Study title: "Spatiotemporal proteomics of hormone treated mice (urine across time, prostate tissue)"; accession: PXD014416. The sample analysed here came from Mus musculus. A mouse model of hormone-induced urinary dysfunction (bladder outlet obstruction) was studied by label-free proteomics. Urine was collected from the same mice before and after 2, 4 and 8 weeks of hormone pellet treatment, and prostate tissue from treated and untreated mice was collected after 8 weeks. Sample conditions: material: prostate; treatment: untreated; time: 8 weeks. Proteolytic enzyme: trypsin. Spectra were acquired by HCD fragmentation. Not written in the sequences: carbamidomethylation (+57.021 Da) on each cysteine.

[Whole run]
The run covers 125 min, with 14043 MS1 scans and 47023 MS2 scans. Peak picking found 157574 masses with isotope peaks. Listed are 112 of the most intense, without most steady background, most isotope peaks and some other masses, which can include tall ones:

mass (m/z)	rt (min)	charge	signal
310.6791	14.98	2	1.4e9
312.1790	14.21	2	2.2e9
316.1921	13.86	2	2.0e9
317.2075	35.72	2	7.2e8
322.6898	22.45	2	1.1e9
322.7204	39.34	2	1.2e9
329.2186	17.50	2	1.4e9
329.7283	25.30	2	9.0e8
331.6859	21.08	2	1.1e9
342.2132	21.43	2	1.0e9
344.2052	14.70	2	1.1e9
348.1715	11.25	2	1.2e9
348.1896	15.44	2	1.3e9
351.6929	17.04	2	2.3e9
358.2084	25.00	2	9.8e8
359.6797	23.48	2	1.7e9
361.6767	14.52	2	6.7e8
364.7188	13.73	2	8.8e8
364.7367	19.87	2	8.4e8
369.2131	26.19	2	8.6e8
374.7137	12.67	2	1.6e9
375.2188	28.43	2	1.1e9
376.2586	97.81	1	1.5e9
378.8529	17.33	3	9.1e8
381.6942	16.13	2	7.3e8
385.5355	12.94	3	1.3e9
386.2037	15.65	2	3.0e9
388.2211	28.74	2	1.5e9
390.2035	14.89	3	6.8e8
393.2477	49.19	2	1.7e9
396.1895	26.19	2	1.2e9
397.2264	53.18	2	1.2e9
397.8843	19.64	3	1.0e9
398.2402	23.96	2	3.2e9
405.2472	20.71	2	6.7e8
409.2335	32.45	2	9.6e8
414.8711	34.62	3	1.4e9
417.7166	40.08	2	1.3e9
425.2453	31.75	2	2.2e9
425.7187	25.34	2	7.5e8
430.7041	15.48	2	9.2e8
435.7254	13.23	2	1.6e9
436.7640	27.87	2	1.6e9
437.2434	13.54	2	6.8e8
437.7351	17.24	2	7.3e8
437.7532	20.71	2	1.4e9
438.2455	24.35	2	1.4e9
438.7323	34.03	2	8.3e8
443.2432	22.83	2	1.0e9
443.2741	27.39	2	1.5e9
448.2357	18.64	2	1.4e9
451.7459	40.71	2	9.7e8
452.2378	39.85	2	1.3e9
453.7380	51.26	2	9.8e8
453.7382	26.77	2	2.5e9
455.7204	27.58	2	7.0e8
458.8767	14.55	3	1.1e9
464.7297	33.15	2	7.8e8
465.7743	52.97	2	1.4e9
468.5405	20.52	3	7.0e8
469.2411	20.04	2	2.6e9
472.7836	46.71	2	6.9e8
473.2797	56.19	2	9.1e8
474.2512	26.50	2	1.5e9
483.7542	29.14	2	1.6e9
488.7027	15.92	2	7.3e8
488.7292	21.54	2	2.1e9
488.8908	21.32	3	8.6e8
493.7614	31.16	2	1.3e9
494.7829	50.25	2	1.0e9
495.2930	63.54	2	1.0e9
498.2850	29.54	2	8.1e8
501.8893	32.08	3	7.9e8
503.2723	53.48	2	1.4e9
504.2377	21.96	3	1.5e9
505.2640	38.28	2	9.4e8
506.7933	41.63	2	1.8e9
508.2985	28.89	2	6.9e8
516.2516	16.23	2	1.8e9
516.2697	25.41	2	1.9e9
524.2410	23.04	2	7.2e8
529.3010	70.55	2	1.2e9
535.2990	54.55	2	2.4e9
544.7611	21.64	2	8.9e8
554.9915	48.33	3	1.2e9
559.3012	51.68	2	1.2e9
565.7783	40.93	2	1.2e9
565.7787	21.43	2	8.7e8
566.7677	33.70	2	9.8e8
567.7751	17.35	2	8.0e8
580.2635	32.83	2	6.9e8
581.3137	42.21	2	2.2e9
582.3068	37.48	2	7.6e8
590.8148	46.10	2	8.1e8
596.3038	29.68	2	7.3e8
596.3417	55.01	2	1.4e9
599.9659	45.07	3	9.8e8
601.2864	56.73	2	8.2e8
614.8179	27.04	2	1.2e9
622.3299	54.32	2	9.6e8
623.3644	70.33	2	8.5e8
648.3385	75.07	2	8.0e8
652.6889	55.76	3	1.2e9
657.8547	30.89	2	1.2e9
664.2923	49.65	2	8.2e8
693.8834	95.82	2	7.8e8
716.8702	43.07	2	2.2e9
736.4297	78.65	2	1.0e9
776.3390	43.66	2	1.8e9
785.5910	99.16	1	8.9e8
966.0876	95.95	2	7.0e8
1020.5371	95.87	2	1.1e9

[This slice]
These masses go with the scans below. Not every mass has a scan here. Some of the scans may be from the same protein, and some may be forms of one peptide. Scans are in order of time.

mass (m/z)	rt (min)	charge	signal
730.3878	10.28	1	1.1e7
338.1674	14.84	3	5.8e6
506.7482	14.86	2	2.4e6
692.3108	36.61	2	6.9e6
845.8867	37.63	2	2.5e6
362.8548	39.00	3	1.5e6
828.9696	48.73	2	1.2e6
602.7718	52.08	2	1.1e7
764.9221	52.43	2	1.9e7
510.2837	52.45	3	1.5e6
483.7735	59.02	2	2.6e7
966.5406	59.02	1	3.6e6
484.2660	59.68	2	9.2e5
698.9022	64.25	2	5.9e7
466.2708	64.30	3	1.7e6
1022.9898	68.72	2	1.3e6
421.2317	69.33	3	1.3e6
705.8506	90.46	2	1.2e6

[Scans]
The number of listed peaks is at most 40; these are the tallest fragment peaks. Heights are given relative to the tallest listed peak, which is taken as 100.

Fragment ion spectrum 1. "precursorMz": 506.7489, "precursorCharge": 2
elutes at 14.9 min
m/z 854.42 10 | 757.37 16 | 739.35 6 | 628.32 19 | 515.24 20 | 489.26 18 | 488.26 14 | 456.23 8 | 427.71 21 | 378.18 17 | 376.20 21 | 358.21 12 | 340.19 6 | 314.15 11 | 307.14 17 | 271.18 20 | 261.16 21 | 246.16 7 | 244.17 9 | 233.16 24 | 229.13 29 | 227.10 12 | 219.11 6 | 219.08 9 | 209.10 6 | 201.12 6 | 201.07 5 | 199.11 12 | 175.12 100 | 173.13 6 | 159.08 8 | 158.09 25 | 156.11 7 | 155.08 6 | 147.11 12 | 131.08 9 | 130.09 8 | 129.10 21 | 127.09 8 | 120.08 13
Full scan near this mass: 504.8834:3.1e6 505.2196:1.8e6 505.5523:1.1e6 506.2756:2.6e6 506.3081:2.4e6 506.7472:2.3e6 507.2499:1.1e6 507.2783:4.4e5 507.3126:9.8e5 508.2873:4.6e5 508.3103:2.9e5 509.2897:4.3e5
Peptide: TGPELHACK
Match probability: 99%
Other contenders: none found
From: Endosome/lysosome-associated apoptosis and autophagy regulator 1 (Elapor1, A2AFS3)
Annotated peaks:
m/z 129.10: y1-H2O
m/z 130.09: y1-NH3
m/z 131.08: a2
m/z 147.11: y1
m/z 159.08: b2
m/z 307.14: y2
m/z 378.18: y3
m/z 427.71: y7++
m/z 456.23: y8++
m/z 515.24: y4
m/z 628.32: y5
m/z 739.35: y6-H2O
m/z 757.37: y6
m/z 854.42: y7

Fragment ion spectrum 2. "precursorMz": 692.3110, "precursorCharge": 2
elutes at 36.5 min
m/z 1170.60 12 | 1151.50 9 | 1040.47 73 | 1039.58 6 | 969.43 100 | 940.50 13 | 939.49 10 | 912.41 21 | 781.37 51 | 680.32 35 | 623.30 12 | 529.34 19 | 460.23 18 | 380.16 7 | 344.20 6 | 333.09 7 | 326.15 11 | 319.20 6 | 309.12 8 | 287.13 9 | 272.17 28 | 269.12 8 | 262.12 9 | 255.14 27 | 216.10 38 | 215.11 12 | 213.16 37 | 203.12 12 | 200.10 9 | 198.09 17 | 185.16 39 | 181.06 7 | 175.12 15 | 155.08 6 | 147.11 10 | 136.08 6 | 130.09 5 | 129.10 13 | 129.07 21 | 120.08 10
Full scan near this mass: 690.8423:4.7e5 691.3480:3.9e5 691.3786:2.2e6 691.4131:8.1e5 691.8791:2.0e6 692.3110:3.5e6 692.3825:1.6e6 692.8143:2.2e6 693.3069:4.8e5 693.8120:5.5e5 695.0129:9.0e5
Peptide: GASQAGMTGYGMPR
Match probability: 99%
Other contenders: none found
From: Transgelin-2 (Tagln2, Q9WVA4) (or a close relative)
Annotated peaks:
m/z 129.07: b2
m/z 136.08: imm Y
m/z 175.12: y1
m/z 198.09: b3-H2O
m/z 200.10: internal QA
m/z 216.10: b3
m/z 255.14: y2-NH3
m/z 269.12: internal ASQ-H2O
m/z 272.17: y2
m/z 287.13: internal ASQ
m/z 326.15: b4-H2O
m/z 460.23: y4
m/z 623.30: y5
m/z 680.32: y6
m/z 781.37: y7
m/z 912.41: y8
m/z 969.43: y9
m/z 1040.47: y10
m/z 1151.50: y11-NH3
Probable co-eluting peptide: VIMVTGDHPITAK, 2+, precursor 691.38. Ions: y1 147.11, b2 213.16, y3 319.20, b3 344.20, y5 529.34, y9 939.49

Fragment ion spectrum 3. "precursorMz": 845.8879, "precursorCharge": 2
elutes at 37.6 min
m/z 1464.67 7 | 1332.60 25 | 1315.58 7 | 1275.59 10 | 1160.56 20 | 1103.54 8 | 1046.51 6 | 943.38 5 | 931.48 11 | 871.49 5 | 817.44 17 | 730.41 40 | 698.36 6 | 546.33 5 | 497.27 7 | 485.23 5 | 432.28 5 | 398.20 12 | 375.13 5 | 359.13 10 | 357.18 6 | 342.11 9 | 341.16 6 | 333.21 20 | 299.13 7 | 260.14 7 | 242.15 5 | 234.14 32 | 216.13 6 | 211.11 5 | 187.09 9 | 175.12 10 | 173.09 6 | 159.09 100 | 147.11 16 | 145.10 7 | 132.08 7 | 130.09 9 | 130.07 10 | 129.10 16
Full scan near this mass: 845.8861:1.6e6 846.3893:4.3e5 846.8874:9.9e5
Peptide: ATWGDGGDNSPSNVVSK
Match probability: 99%
Other contenders: none found
From: Synaptosomal-associated protein 23 (Snap23, O09044)
Annotated peaks:
m/z 129.10: y1-H2O
m/z 130.09: y1-NH3
m/z 145.10: a2
m/z 147.11: y1
m/z 159.09: imm W
m/z 173.09: b2
m/z 216.13: y2-H2O
m/z 234.14: y2
m/z 299.13: internal NSP
m/z 333.21: y3
m/z 341.16: b3-H2O
m/z 359.13: internal WGD
m/z 398.20: internal PSNV
m/z 432.28: y4
m/z 497.27: internal PSNVV
m/z 546.33: y5
m/z 730.41: y7
m/z 817.44: y8
m/z 931.48: y9
m/z 1046.51: y10
m/z 1103.54: y11
m/z 1160.56: y12
m/z 1275.59: y13
m/z 1315.58: y14-NH3
m/z 1332.60: y14

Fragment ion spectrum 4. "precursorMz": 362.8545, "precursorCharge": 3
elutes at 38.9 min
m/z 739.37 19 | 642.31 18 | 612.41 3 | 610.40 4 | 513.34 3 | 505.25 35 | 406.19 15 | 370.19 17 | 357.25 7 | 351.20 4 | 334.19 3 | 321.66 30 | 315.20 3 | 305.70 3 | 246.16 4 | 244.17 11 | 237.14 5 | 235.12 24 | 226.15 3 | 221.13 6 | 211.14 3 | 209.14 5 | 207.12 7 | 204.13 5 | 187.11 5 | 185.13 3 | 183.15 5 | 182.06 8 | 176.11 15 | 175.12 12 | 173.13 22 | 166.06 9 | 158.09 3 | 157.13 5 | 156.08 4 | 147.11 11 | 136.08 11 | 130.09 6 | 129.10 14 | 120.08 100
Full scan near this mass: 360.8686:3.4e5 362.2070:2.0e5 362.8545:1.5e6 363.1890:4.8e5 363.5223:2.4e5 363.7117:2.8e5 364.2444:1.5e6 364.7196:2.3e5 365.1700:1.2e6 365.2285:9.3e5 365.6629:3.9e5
Peptide: FTVPHVCAR
Match probability: 99%
Other contenders: none found
From: Protein transport protein Sec16A (Sec16a, E9QAT4)
Annotated peaks:
m/z 120.08: imm F
m/z 158.09: y1-NH3
m/z 175.12: y1
m/z 207.12: internal PH-CO
m/z 209.14: internal HV-CO
m/z 221.13: a2
m/z 235.12: internal PH
m/z 237.14: internal HV
m/z 246.16: y2
m/z 321.66: y5++
m/z 334.19: internal VPH
m/z 370.19: y6++
m/z 406.19: y3
m/z 505.25: y4
m/z 642.31: y5
m/z 739.37: y6

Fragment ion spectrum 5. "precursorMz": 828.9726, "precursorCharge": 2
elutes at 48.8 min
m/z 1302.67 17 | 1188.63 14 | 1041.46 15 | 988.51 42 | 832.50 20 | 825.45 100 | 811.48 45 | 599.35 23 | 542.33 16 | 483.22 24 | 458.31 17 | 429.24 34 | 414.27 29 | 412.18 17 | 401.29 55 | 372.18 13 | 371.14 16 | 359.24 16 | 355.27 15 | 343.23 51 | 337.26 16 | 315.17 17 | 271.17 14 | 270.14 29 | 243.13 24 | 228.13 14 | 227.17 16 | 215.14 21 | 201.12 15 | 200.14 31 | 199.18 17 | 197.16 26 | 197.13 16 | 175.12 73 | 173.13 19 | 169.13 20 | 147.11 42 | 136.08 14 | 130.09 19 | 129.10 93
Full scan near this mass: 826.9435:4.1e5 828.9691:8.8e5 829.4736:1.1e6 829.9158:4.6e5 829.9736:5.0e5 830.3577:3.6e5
Peptide: KLINSLYPEGQAPVK
Match probability: 99%
Other contenders: none found
From: Transgelin-2 (Tagln2, Q9WVA4)
Annotated peaks:
m/z 129.10: y1-H2O
m/z 130.09: y1-NH3
m/z 136.08: imm Y
m/z 147.11: y1
m/z 315.17: internal INS
m/z 337.26: b3-H2O
m/z 343.23: y3
m/z 355.27: b3
m/z 412.18: internal PEGQ
m/z 414.27: y4
m/z 483.22: internal PEGQA
m/z 542.33: y5
m/z 599.35: y6
m/z 825.45: y8
m/z 832.50: b7
m/z 988.51: y9
m/z 1188.63: y11
m/z 1302.67: y12

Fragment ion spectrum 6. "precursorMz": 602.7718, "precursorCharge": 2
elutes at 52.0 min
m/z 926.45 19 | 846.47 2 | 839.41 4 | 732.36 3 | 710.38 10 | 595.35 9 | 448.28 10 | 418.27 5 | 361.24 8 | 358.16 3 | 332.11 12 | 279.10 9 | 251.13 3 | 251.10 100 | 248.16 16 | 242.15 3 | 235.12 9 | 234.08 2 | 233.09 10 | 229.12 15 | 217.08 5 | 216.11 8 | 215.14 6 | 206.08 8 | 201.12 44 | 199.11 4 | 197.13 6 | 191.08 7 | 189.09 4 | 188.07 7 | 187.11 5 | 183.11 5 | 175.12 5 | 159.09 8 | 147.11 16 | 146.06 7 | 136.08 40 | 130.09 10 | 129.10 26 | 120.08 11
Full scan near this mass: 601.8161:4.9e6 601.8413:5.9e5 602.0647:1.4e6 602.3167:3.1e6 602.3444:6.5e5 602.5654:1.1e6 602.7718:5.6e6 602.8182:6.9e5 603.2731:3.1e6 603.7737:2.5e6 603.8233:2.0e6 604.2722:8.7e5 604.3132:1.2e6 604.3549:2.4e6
Peptide: DYSEDFSLTK
Match probability: 99%
Other contenders: none found
From: Matrilysin (Mmp7, Q10738)
Annotated peaks:
m/z 120.08: imm F
m/z 129.10: y1-H2O
m/z 130.09: y1-NH3
m/z 136.08: imm Y
m/z 147.11: y1
m/z 183.11: internal SL-H2O
m/z 189.09: internal SE-CO
m/z 197.13: internal LT-H2O
m/z 201.12: internal SL
m/z 215.14: internal LT
m/z 217.08: internal SE
m/z 248.16: y2
m/z 251.10: a2
m/z 279.10: b2
m/z 332.11: internal SED
m/z 361.24: y3
m/z 448.28: y4
m/z 595.35: y5
m/z 710.38: y6
m/z 839.41: y7
m/z 926.45: y8

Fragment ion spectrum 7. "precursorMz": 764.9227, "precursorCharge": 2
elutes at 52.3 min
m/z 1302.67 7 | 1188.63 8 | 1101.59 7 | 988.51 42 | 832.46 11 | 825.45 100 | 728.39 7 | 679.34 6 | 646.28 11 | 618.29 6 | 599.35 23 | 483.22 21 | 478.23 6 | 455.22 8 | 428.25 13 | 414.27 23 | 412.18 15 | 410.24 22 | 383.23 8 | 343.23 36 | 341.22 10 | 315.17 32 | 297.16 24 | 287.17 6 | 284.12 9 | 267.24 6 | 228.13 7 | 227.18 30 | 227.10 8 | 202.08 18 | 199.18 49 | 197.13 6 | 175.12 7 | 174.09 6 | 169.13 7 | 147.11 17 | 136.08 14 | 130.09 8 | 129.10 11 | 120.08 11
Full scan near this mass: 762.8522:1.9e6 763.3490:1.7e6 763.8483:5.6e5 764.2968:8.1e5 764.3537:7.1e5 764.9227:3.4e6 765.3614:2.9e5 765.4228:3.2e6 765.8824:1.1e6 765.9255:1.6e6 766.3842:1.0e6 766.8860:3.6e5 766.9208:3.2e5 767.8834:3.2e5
Relative to scan 5, this peptide measures about 128.10 Da lighter. Shared peaks include that scan's y1, y3, y4, y6, y8, y9, y11 and y12. Shifted by that mass: that scan's b3 to 227.18 (b2 here).
Peptide: LINSLYPEGQAPVK
Match probability: 99%
Other contenders: none found
From: Transgelin-2 (Tagln2, Q9WVA4)
Annotated peaks:
m/z 129.10: y1-H2O
m/z 130.09: y1-NH3
m/z 136.08: imm Y
m/z 147.11: y1
m/z 169.13: internal PV-CO
m/z 174.09: internal NS-CO
m/z 197.13: internal PV
m/z 199.18: a2
m/z 202.08: internal NS
m/z 227.10: internal PE
m/z 227.18: b2
m/z 228.13: internal IN
m/z 284.12: internal PEG
m/z 297.16: internal QAP
m/z 315.17: internal INS
m/z 341.22: b3
m/z 343.23: y3
m/z 410.24: b4-H2O
m/z 412.18: internal PEGQ
m/z 414.27: y4
m/z 428.25: b4
m/z 478.23: internal NSLY
m/z 483.22: internal PEGQA
m/z 599.35: y6
m/z 728.39: y7
m/z 825.45: y8
m/z 988.51: y9
m/z 1101.59: y10
m/z 1188.63: y11
m/z 1302.67: y12

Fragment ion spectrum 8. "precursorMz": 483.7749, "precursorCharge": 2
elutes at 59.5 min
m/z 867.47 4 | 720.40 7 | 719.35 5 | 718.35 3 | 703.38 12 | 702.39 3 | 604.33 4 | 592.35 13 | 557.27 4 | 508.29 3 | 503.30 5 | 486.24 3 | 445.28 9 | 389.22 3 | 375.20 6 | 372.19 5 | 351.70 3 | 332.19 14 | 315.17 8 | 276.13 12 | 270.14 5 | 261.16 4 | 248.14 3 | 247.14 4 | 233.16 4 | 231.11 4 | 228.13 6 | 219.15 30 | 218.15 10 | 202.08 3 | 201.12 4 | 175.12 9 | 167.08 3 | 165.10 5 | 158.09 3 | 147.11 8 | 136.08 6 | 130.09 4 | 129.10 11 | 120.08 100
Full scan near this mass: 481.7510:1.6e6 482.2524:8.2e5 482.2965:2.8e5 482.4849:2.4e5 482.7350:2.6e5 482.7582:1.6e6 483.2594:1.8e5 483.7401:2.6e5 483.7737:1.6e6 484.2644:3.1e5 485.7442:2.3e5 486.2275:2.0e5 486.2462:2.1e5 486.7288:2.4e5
Peptide: VFQFLNAK
Match probability: 99%
Other contenders: none found
From: Large ribosomal subunit protein eL24 (Rpl24, Q8BP67)
Annotated peaks:
m/z 120.08: imm F
m/z 129.10: y1-H2O
m/z 130.09: y1-NH3
m/z 147.11: y1
m/z 201.12: y2-NH3
m/z 218.15: y2
m/z 219.15: a2
m/z 228.13: internal LN
m/z 233.16: internal FL-CO
m/z 247.14: b2
m/z 248.14: internal FQ-CO
m/z 261.16: internal FL
m/z 276.13: internal FQ
m/z 315.17: y3-NH3
m/z 332.19: y3
m/z 375.20: b3
m/z 389.22: internal QFL
m/z 445.28: y4
m/z 592.35: y5
m/z 703.38: y6-NH3
m/z 720.40: y6
m/z 867.47: y7

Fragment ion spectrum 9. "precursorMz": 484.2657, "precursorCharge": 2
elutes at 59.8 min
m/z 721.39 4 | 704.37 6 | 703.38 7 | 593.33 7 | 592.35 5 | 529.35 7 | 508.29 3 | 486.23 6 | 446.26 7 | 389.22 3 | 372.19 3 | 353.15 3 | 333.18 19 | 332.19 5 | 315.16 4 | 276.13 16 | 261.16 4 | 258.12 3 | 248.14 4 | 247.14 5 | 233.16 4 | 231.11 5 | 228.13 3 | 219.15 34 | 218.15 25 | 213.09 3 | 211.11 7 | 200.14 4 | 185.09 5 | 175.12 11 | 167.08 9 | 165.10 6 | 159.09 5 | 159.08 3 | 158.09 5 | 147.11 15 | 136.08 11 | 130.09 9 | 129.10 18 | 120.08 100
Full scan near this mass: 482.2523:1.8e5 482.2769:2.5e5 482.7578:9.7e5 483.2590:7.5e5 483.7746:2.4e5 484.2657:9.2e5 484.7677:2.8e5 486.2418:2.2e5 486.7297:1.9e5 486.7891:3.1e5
Against scan 8, this peptide measures about 0.98 Da heavier. Shared peaks include scan 8's b2, y1 and y2. Moved by the same mass: that scan's y3 to 333.18, y4 to 446.26, y5 to 593.33, y6 to 721.39.
Peptide: VFQFLN(deam)AK
Match probability: 98%
Other contenders: none found
From: Large ribosomal subunit protein eL24 (Rpl24, Q8BP67)
Annotated peaks:
m/z 120.08: imm F
m/z 129.10: y1-H2O
m/z 130.09: y1-NH3
m/z 147.11: y1
m/z 200.14: y2-H2O
m/z 218.15: y2
m/z 219.15: a2
m/z 233.16: internal FL-CO
m/z 247.14: b2
m/z 248.14: internal FQ-CO
m/z 261.16: internal FL
m/z 276.13: internal FQ
m/z 333.18: y3
m/z 389.22: internal QFL
m/z 446.26: y4
m/z 593.33: y5
m/z 704.37: y6-NH3
m/z 721.39: y6

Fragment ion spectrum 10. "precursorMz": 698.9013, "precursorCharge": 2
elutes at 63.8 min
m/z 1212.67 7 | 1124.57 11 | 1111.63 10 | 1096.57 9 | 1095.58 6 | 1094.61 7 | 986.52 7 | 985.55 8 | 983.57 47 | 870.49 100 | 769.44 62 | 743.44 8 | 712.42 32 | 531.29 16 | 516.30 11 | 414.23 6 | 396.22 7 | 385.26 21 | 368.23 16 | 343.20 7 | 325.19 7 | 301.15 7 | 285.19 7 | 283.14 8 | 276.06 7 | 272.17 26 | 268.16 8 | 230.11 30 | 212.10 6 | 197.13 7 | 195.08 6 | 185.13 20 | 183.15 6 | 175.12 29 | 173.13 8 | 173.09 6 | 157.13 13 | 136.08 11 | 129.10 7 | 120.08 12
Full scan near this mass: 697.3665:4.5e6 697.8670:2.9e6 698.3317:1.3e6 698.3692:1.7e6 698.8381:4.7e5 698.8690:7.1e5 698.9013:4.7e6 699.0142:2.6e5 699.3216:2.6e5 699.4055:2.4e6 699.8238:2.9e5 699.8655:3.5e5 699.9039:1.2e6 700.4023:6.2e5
Peptide: LATQLTGPVMPIR
Match probability: 99%
Other contenders: none found
From: Large ribosomal subunit protein eL13 (Rpl13, P47963)
Annotated peaks:
m/z 157.13: a2
m/z 173.09: internal AT
m/z 175.12: y1
m/z 185.13: b2
m/z 197.13: internal PV
m/z 212.10: internal TQ-H2O
m/z 230.11: internal TQ
m/z 268.16: b3-H2O
m/z 283.14: internal ATQ-H2O
m/z 301.15: internal ATQ
m/z 325.19: internal TQL-H2O
m/z 343.20: internal TQL
m/z 368.23: y3-NH3
m/z 385.26: y3
m/z 396.22: b4-H2O
m/z 414.23: b4
m/z 516.30: y4
m/z 712.42: y6
m/z 769.44: y7
m/z 870.49: y8
m/z 983.57: y9
m/z 1094.61: y10-NH3
m/z 1111.63: y10
m/z 1212.67: y11

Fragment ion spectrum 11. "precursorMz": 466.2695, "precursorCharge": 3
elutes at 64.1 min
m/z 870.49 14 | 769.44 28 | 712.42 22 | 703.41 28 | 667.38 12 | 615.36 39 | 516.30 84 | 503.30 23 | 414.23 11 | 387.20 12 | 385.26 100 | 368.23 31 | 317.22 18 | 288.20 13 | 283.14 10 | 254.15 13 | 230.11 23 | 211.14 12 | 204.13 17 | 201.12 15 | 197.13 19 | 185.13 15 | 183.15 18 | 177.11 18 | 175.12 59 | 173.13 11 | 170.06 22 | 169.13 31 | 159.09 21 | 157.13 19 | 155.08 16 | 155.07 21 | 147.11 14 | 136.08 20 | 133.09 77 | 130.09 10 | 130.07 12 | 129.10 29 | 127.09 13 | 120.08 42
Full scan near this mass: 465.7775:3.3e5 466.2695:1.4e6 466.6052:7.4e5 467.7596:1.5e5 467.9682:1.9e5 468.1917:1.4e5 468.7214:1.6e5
The same neutral mass as scan 10, in a different charge state and at about the same time. The peaks in common include scan 10's b2, b4, y1, y3, y4, y6, y7 and y8.
Peptide: LATQLTGPVMPIR
Match probability: 99%
Other contenders: none found
From: Large ribosomal subunit protein eL13 (Rpl13, P47963)
Annotated peaks:
m/z 127.09: internal GP-CO
m/z 155.08: internal GP
m/z 157.13: a2
m/z 169.13: internal PV-CO
m/z 175.12: y1
m/z 183.15: internal PI-CO
m/z 185.13: b2
m/z 197.13: internal PV
m/z 211.14: internal PI
m/z 230.11: internal TQ
m/z 254.15: internal GPV
m/z 288.20: y2
m/z 368.23: y3-NH3
m/z 385.26: y3
m/z 414.23: b4
m/z 516.30: y4
m/z 615.36: y5
m/z 667.38: b7-H2O
m/z 712.42: y6
m/z 769.44: y7
m/z 870.49: y8

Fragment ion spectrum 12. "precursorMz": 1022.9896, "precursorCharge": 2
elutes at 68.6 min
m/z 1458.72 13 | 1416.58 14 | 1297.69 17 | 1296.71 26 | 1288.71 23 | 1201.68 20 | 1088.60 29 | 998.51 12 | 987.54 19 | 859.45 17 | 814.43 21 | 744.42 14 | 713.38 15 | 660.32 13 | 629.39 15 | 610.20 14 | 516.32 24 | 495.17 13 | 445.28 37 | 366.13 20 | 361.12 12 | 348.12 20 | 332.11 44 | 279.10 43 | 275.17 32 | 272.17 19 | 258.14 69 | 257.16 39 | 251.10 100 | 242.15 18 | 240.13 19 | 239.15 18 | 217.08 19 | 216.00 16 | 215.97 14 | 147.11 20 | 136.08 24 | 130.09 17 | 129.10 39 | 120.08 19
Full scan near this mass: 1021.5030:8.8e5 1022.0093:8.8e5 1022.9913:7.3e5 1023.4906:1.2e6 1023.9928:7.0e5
Against scan 6, the neutral mass is about 840.44 Da heavier. The peaks in common include that scan's b2 and y1. Moved by the same mass: that scan's y2 to 1088.60 (y10 here), y3 to 1201.68 (y11 here), y4 to 1288.71 (y12 here).
Peptide: DYSEDFSLTKDDIAGIQK
Match probability: 99%
Other contenders: none found
From: Matrilysin (Mmp7, Q10738)
Annotated peaks:
m/z 120.08: imm F
m/z 129.10: y1-H2O
m/z 130.09: y1-NH3
m/z 136.08: imm Y
m/z 147.11: y1
m/z 217.08: internal SE
m/z 242.15: internal IQ
m/z 251.10: a2
m/z 257.16: y2-H2O
m/z 258.14: y2-NH3
m/z 275.17: y2
m/z 279.10: b2
m/z 332.11: internal SED
m/z 348.12: b3-H2O
m/z 366.13: b3
m/z 445.28: y4
m/z 495.17: b4
m/z 516.32: y5
m/z 610.20: b5
m/z 629.39: y6
m/z 744.42: y7
m/z 859.45: y8
m/z 987.54: y9
m/z 1088.60: y10
m/z 1201.68: y11
m/z 1288.71: y12
m/z 1416.58: b12

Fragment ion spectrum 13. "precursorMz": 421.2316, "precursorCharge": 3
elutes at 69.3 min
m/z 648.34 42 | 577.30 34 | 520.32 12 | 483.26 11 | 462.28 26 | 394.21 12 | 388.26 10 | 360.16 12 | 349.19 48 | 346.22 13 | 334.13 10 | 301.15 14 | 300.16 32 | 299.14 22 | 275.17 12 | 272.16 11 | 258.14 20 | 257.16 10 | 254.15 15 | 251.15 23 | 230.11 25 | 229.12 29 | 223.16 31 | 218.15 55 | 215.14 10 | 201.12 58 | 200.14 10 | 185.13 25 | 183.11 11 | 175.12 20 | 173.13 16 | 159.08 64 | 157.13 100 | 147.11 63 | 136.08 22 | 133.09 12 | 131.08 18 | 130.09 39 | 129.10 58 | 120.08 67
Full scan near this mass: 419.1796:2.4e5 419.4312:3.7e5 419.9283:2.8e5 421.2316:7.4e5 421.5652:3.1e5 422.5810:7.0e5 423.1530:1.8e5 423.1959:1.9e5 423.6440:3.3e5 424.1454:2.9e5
Peptide: AITGASLADIMAK
Match probability: 99%
Other contenders: none found
From: Large ribosomal subunit protein eL24 (Rpl24, Q8BP67)
Annotated peaks:
m/z 129.10: y1-H2O
m/z 130.09: y1-NH3
m/z 131.08: internal TG-CO
m/z 147.11: y1
m/z 157.13: a2
m/z 159.08: internal TG
m/z 185.13: b2
m/z 200.14: y2-H2O
m/z 201.12: y2-NH3
m/z 215.14: internal IT
m/z 218.15: y2
m/z 229.12: internal DI
m/z 230.11: internal TGA
m/z 300.16: internal LAD
m/z 349.19: y3
m/z 360.16: internal DIM
m/z 462.28: y4
m/z 483.26: b6-H2O
m/z 577.30: y5
m/z 648.34: y6

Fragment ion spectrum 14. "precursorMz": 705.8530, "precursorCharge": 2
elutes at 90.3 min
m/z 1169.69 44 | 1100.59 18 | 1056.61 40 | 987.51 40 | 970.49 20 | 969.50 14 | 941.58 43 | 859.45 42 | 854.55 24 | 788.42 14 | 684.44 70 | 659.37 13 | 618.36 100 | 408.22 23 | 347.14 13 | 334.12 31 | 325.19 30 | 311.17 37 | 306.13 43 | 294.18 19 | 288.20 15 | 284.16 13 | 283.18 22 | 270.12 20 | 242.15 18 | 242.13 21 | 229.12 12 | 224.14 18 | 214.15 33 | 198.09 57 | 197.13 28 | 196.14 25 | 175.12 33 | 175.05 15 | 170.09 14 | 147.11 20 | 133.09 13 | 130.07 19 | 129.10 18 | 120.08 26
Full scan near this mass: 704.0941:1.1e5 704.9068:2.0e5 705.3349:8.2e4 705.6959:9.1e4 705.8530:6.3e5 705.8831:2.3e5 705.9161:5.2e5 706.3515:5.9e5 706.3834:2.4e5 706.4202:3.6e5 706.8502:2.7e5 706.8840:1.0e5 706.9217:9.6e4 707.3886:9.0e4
Peptide: M(ox)WSMQIPLNFK
Match probability: 80%
Other contenders: MWSM(ox)QIPLNFK - 10%
Same sequence; the site is what is uncertain.
From: Matrilysin (Mmp7, Q10738)
Annotated peaks (top candidate):
m/z 120.08: imm F
m/z 129.10: y1-H2O
m/z 147.11: y1
m/z 270.12: b2-CH4SO
m/z 294.18: y2
m/z 306.13: a2
m/z 325.19: internal PLN
m/z 334.12: b2
m/z 347.14: internal SMQ
m/z 408.22: y3
m/z 618.36: y5

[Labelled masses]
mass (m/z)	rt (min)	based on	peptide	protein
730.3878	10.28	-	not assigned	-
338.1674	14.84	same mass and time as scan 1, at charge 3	TGPELHACK	Elapor1
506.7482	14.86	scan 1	TGPELHACK	Elapor1
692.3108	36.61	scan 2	GASQAGMTGYGMPR	Tagln2 (or a close relative)
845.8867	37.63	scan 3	ATWGDGGDNSPSNVVSK	Snap23
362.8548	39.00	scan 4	FTVPHVCAR	Sec16a
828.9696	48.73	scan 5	KLINSLYPEGQAPVK	Tagln2
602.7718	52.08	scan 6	DYSEDFSLTK	Mmp7
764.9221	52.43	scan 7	LINSLYPEGQAPVK	Tagln2
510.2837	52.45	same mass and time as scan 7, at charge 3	LINSLYPEGQAPVK	Tagln2
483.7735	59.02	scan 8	VFQFLNAK	Rpl24
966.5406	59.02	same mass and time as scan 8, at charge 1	VFQFLNAK	Rpl24
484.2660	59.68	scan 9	VFQFLN(deam)AK	Rpl24
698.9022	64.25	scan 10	LATQLTGPVMPIR	Rpl13
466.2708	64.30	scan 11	LATQLTGPVMPIR	Rpl13
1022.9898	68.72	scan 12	DYSEDFSLTKDDIAGIQK	Mmp7
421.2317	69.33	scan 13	AITGASLADIMAK	Rpl24
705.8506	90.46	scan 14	M(ox)WSMQIPLNFK (site uncertain)	Mmp7

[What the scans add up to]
- Scans 2, 5 and 7: 3 peptides of Transgelin-2 (Tagln2, Q9WVA4). These scans cover residues 64-78 and 183-196 of its 199 residues. 1 of the peptides could also come from a close relative.
- Scans 6, 12 and 14: 3 peptides of Matrilysin (Mmp7, Q10738). These scans cover residues 135-145 and 239-256 of its 264 residues.
- Scans 8, 9 and 13: 2 peptides of Large ribosomal subunit protein eL24 (Rpl24, Q8BP67). These scans cover residues 28-35 and 81-93 of its 157 residues.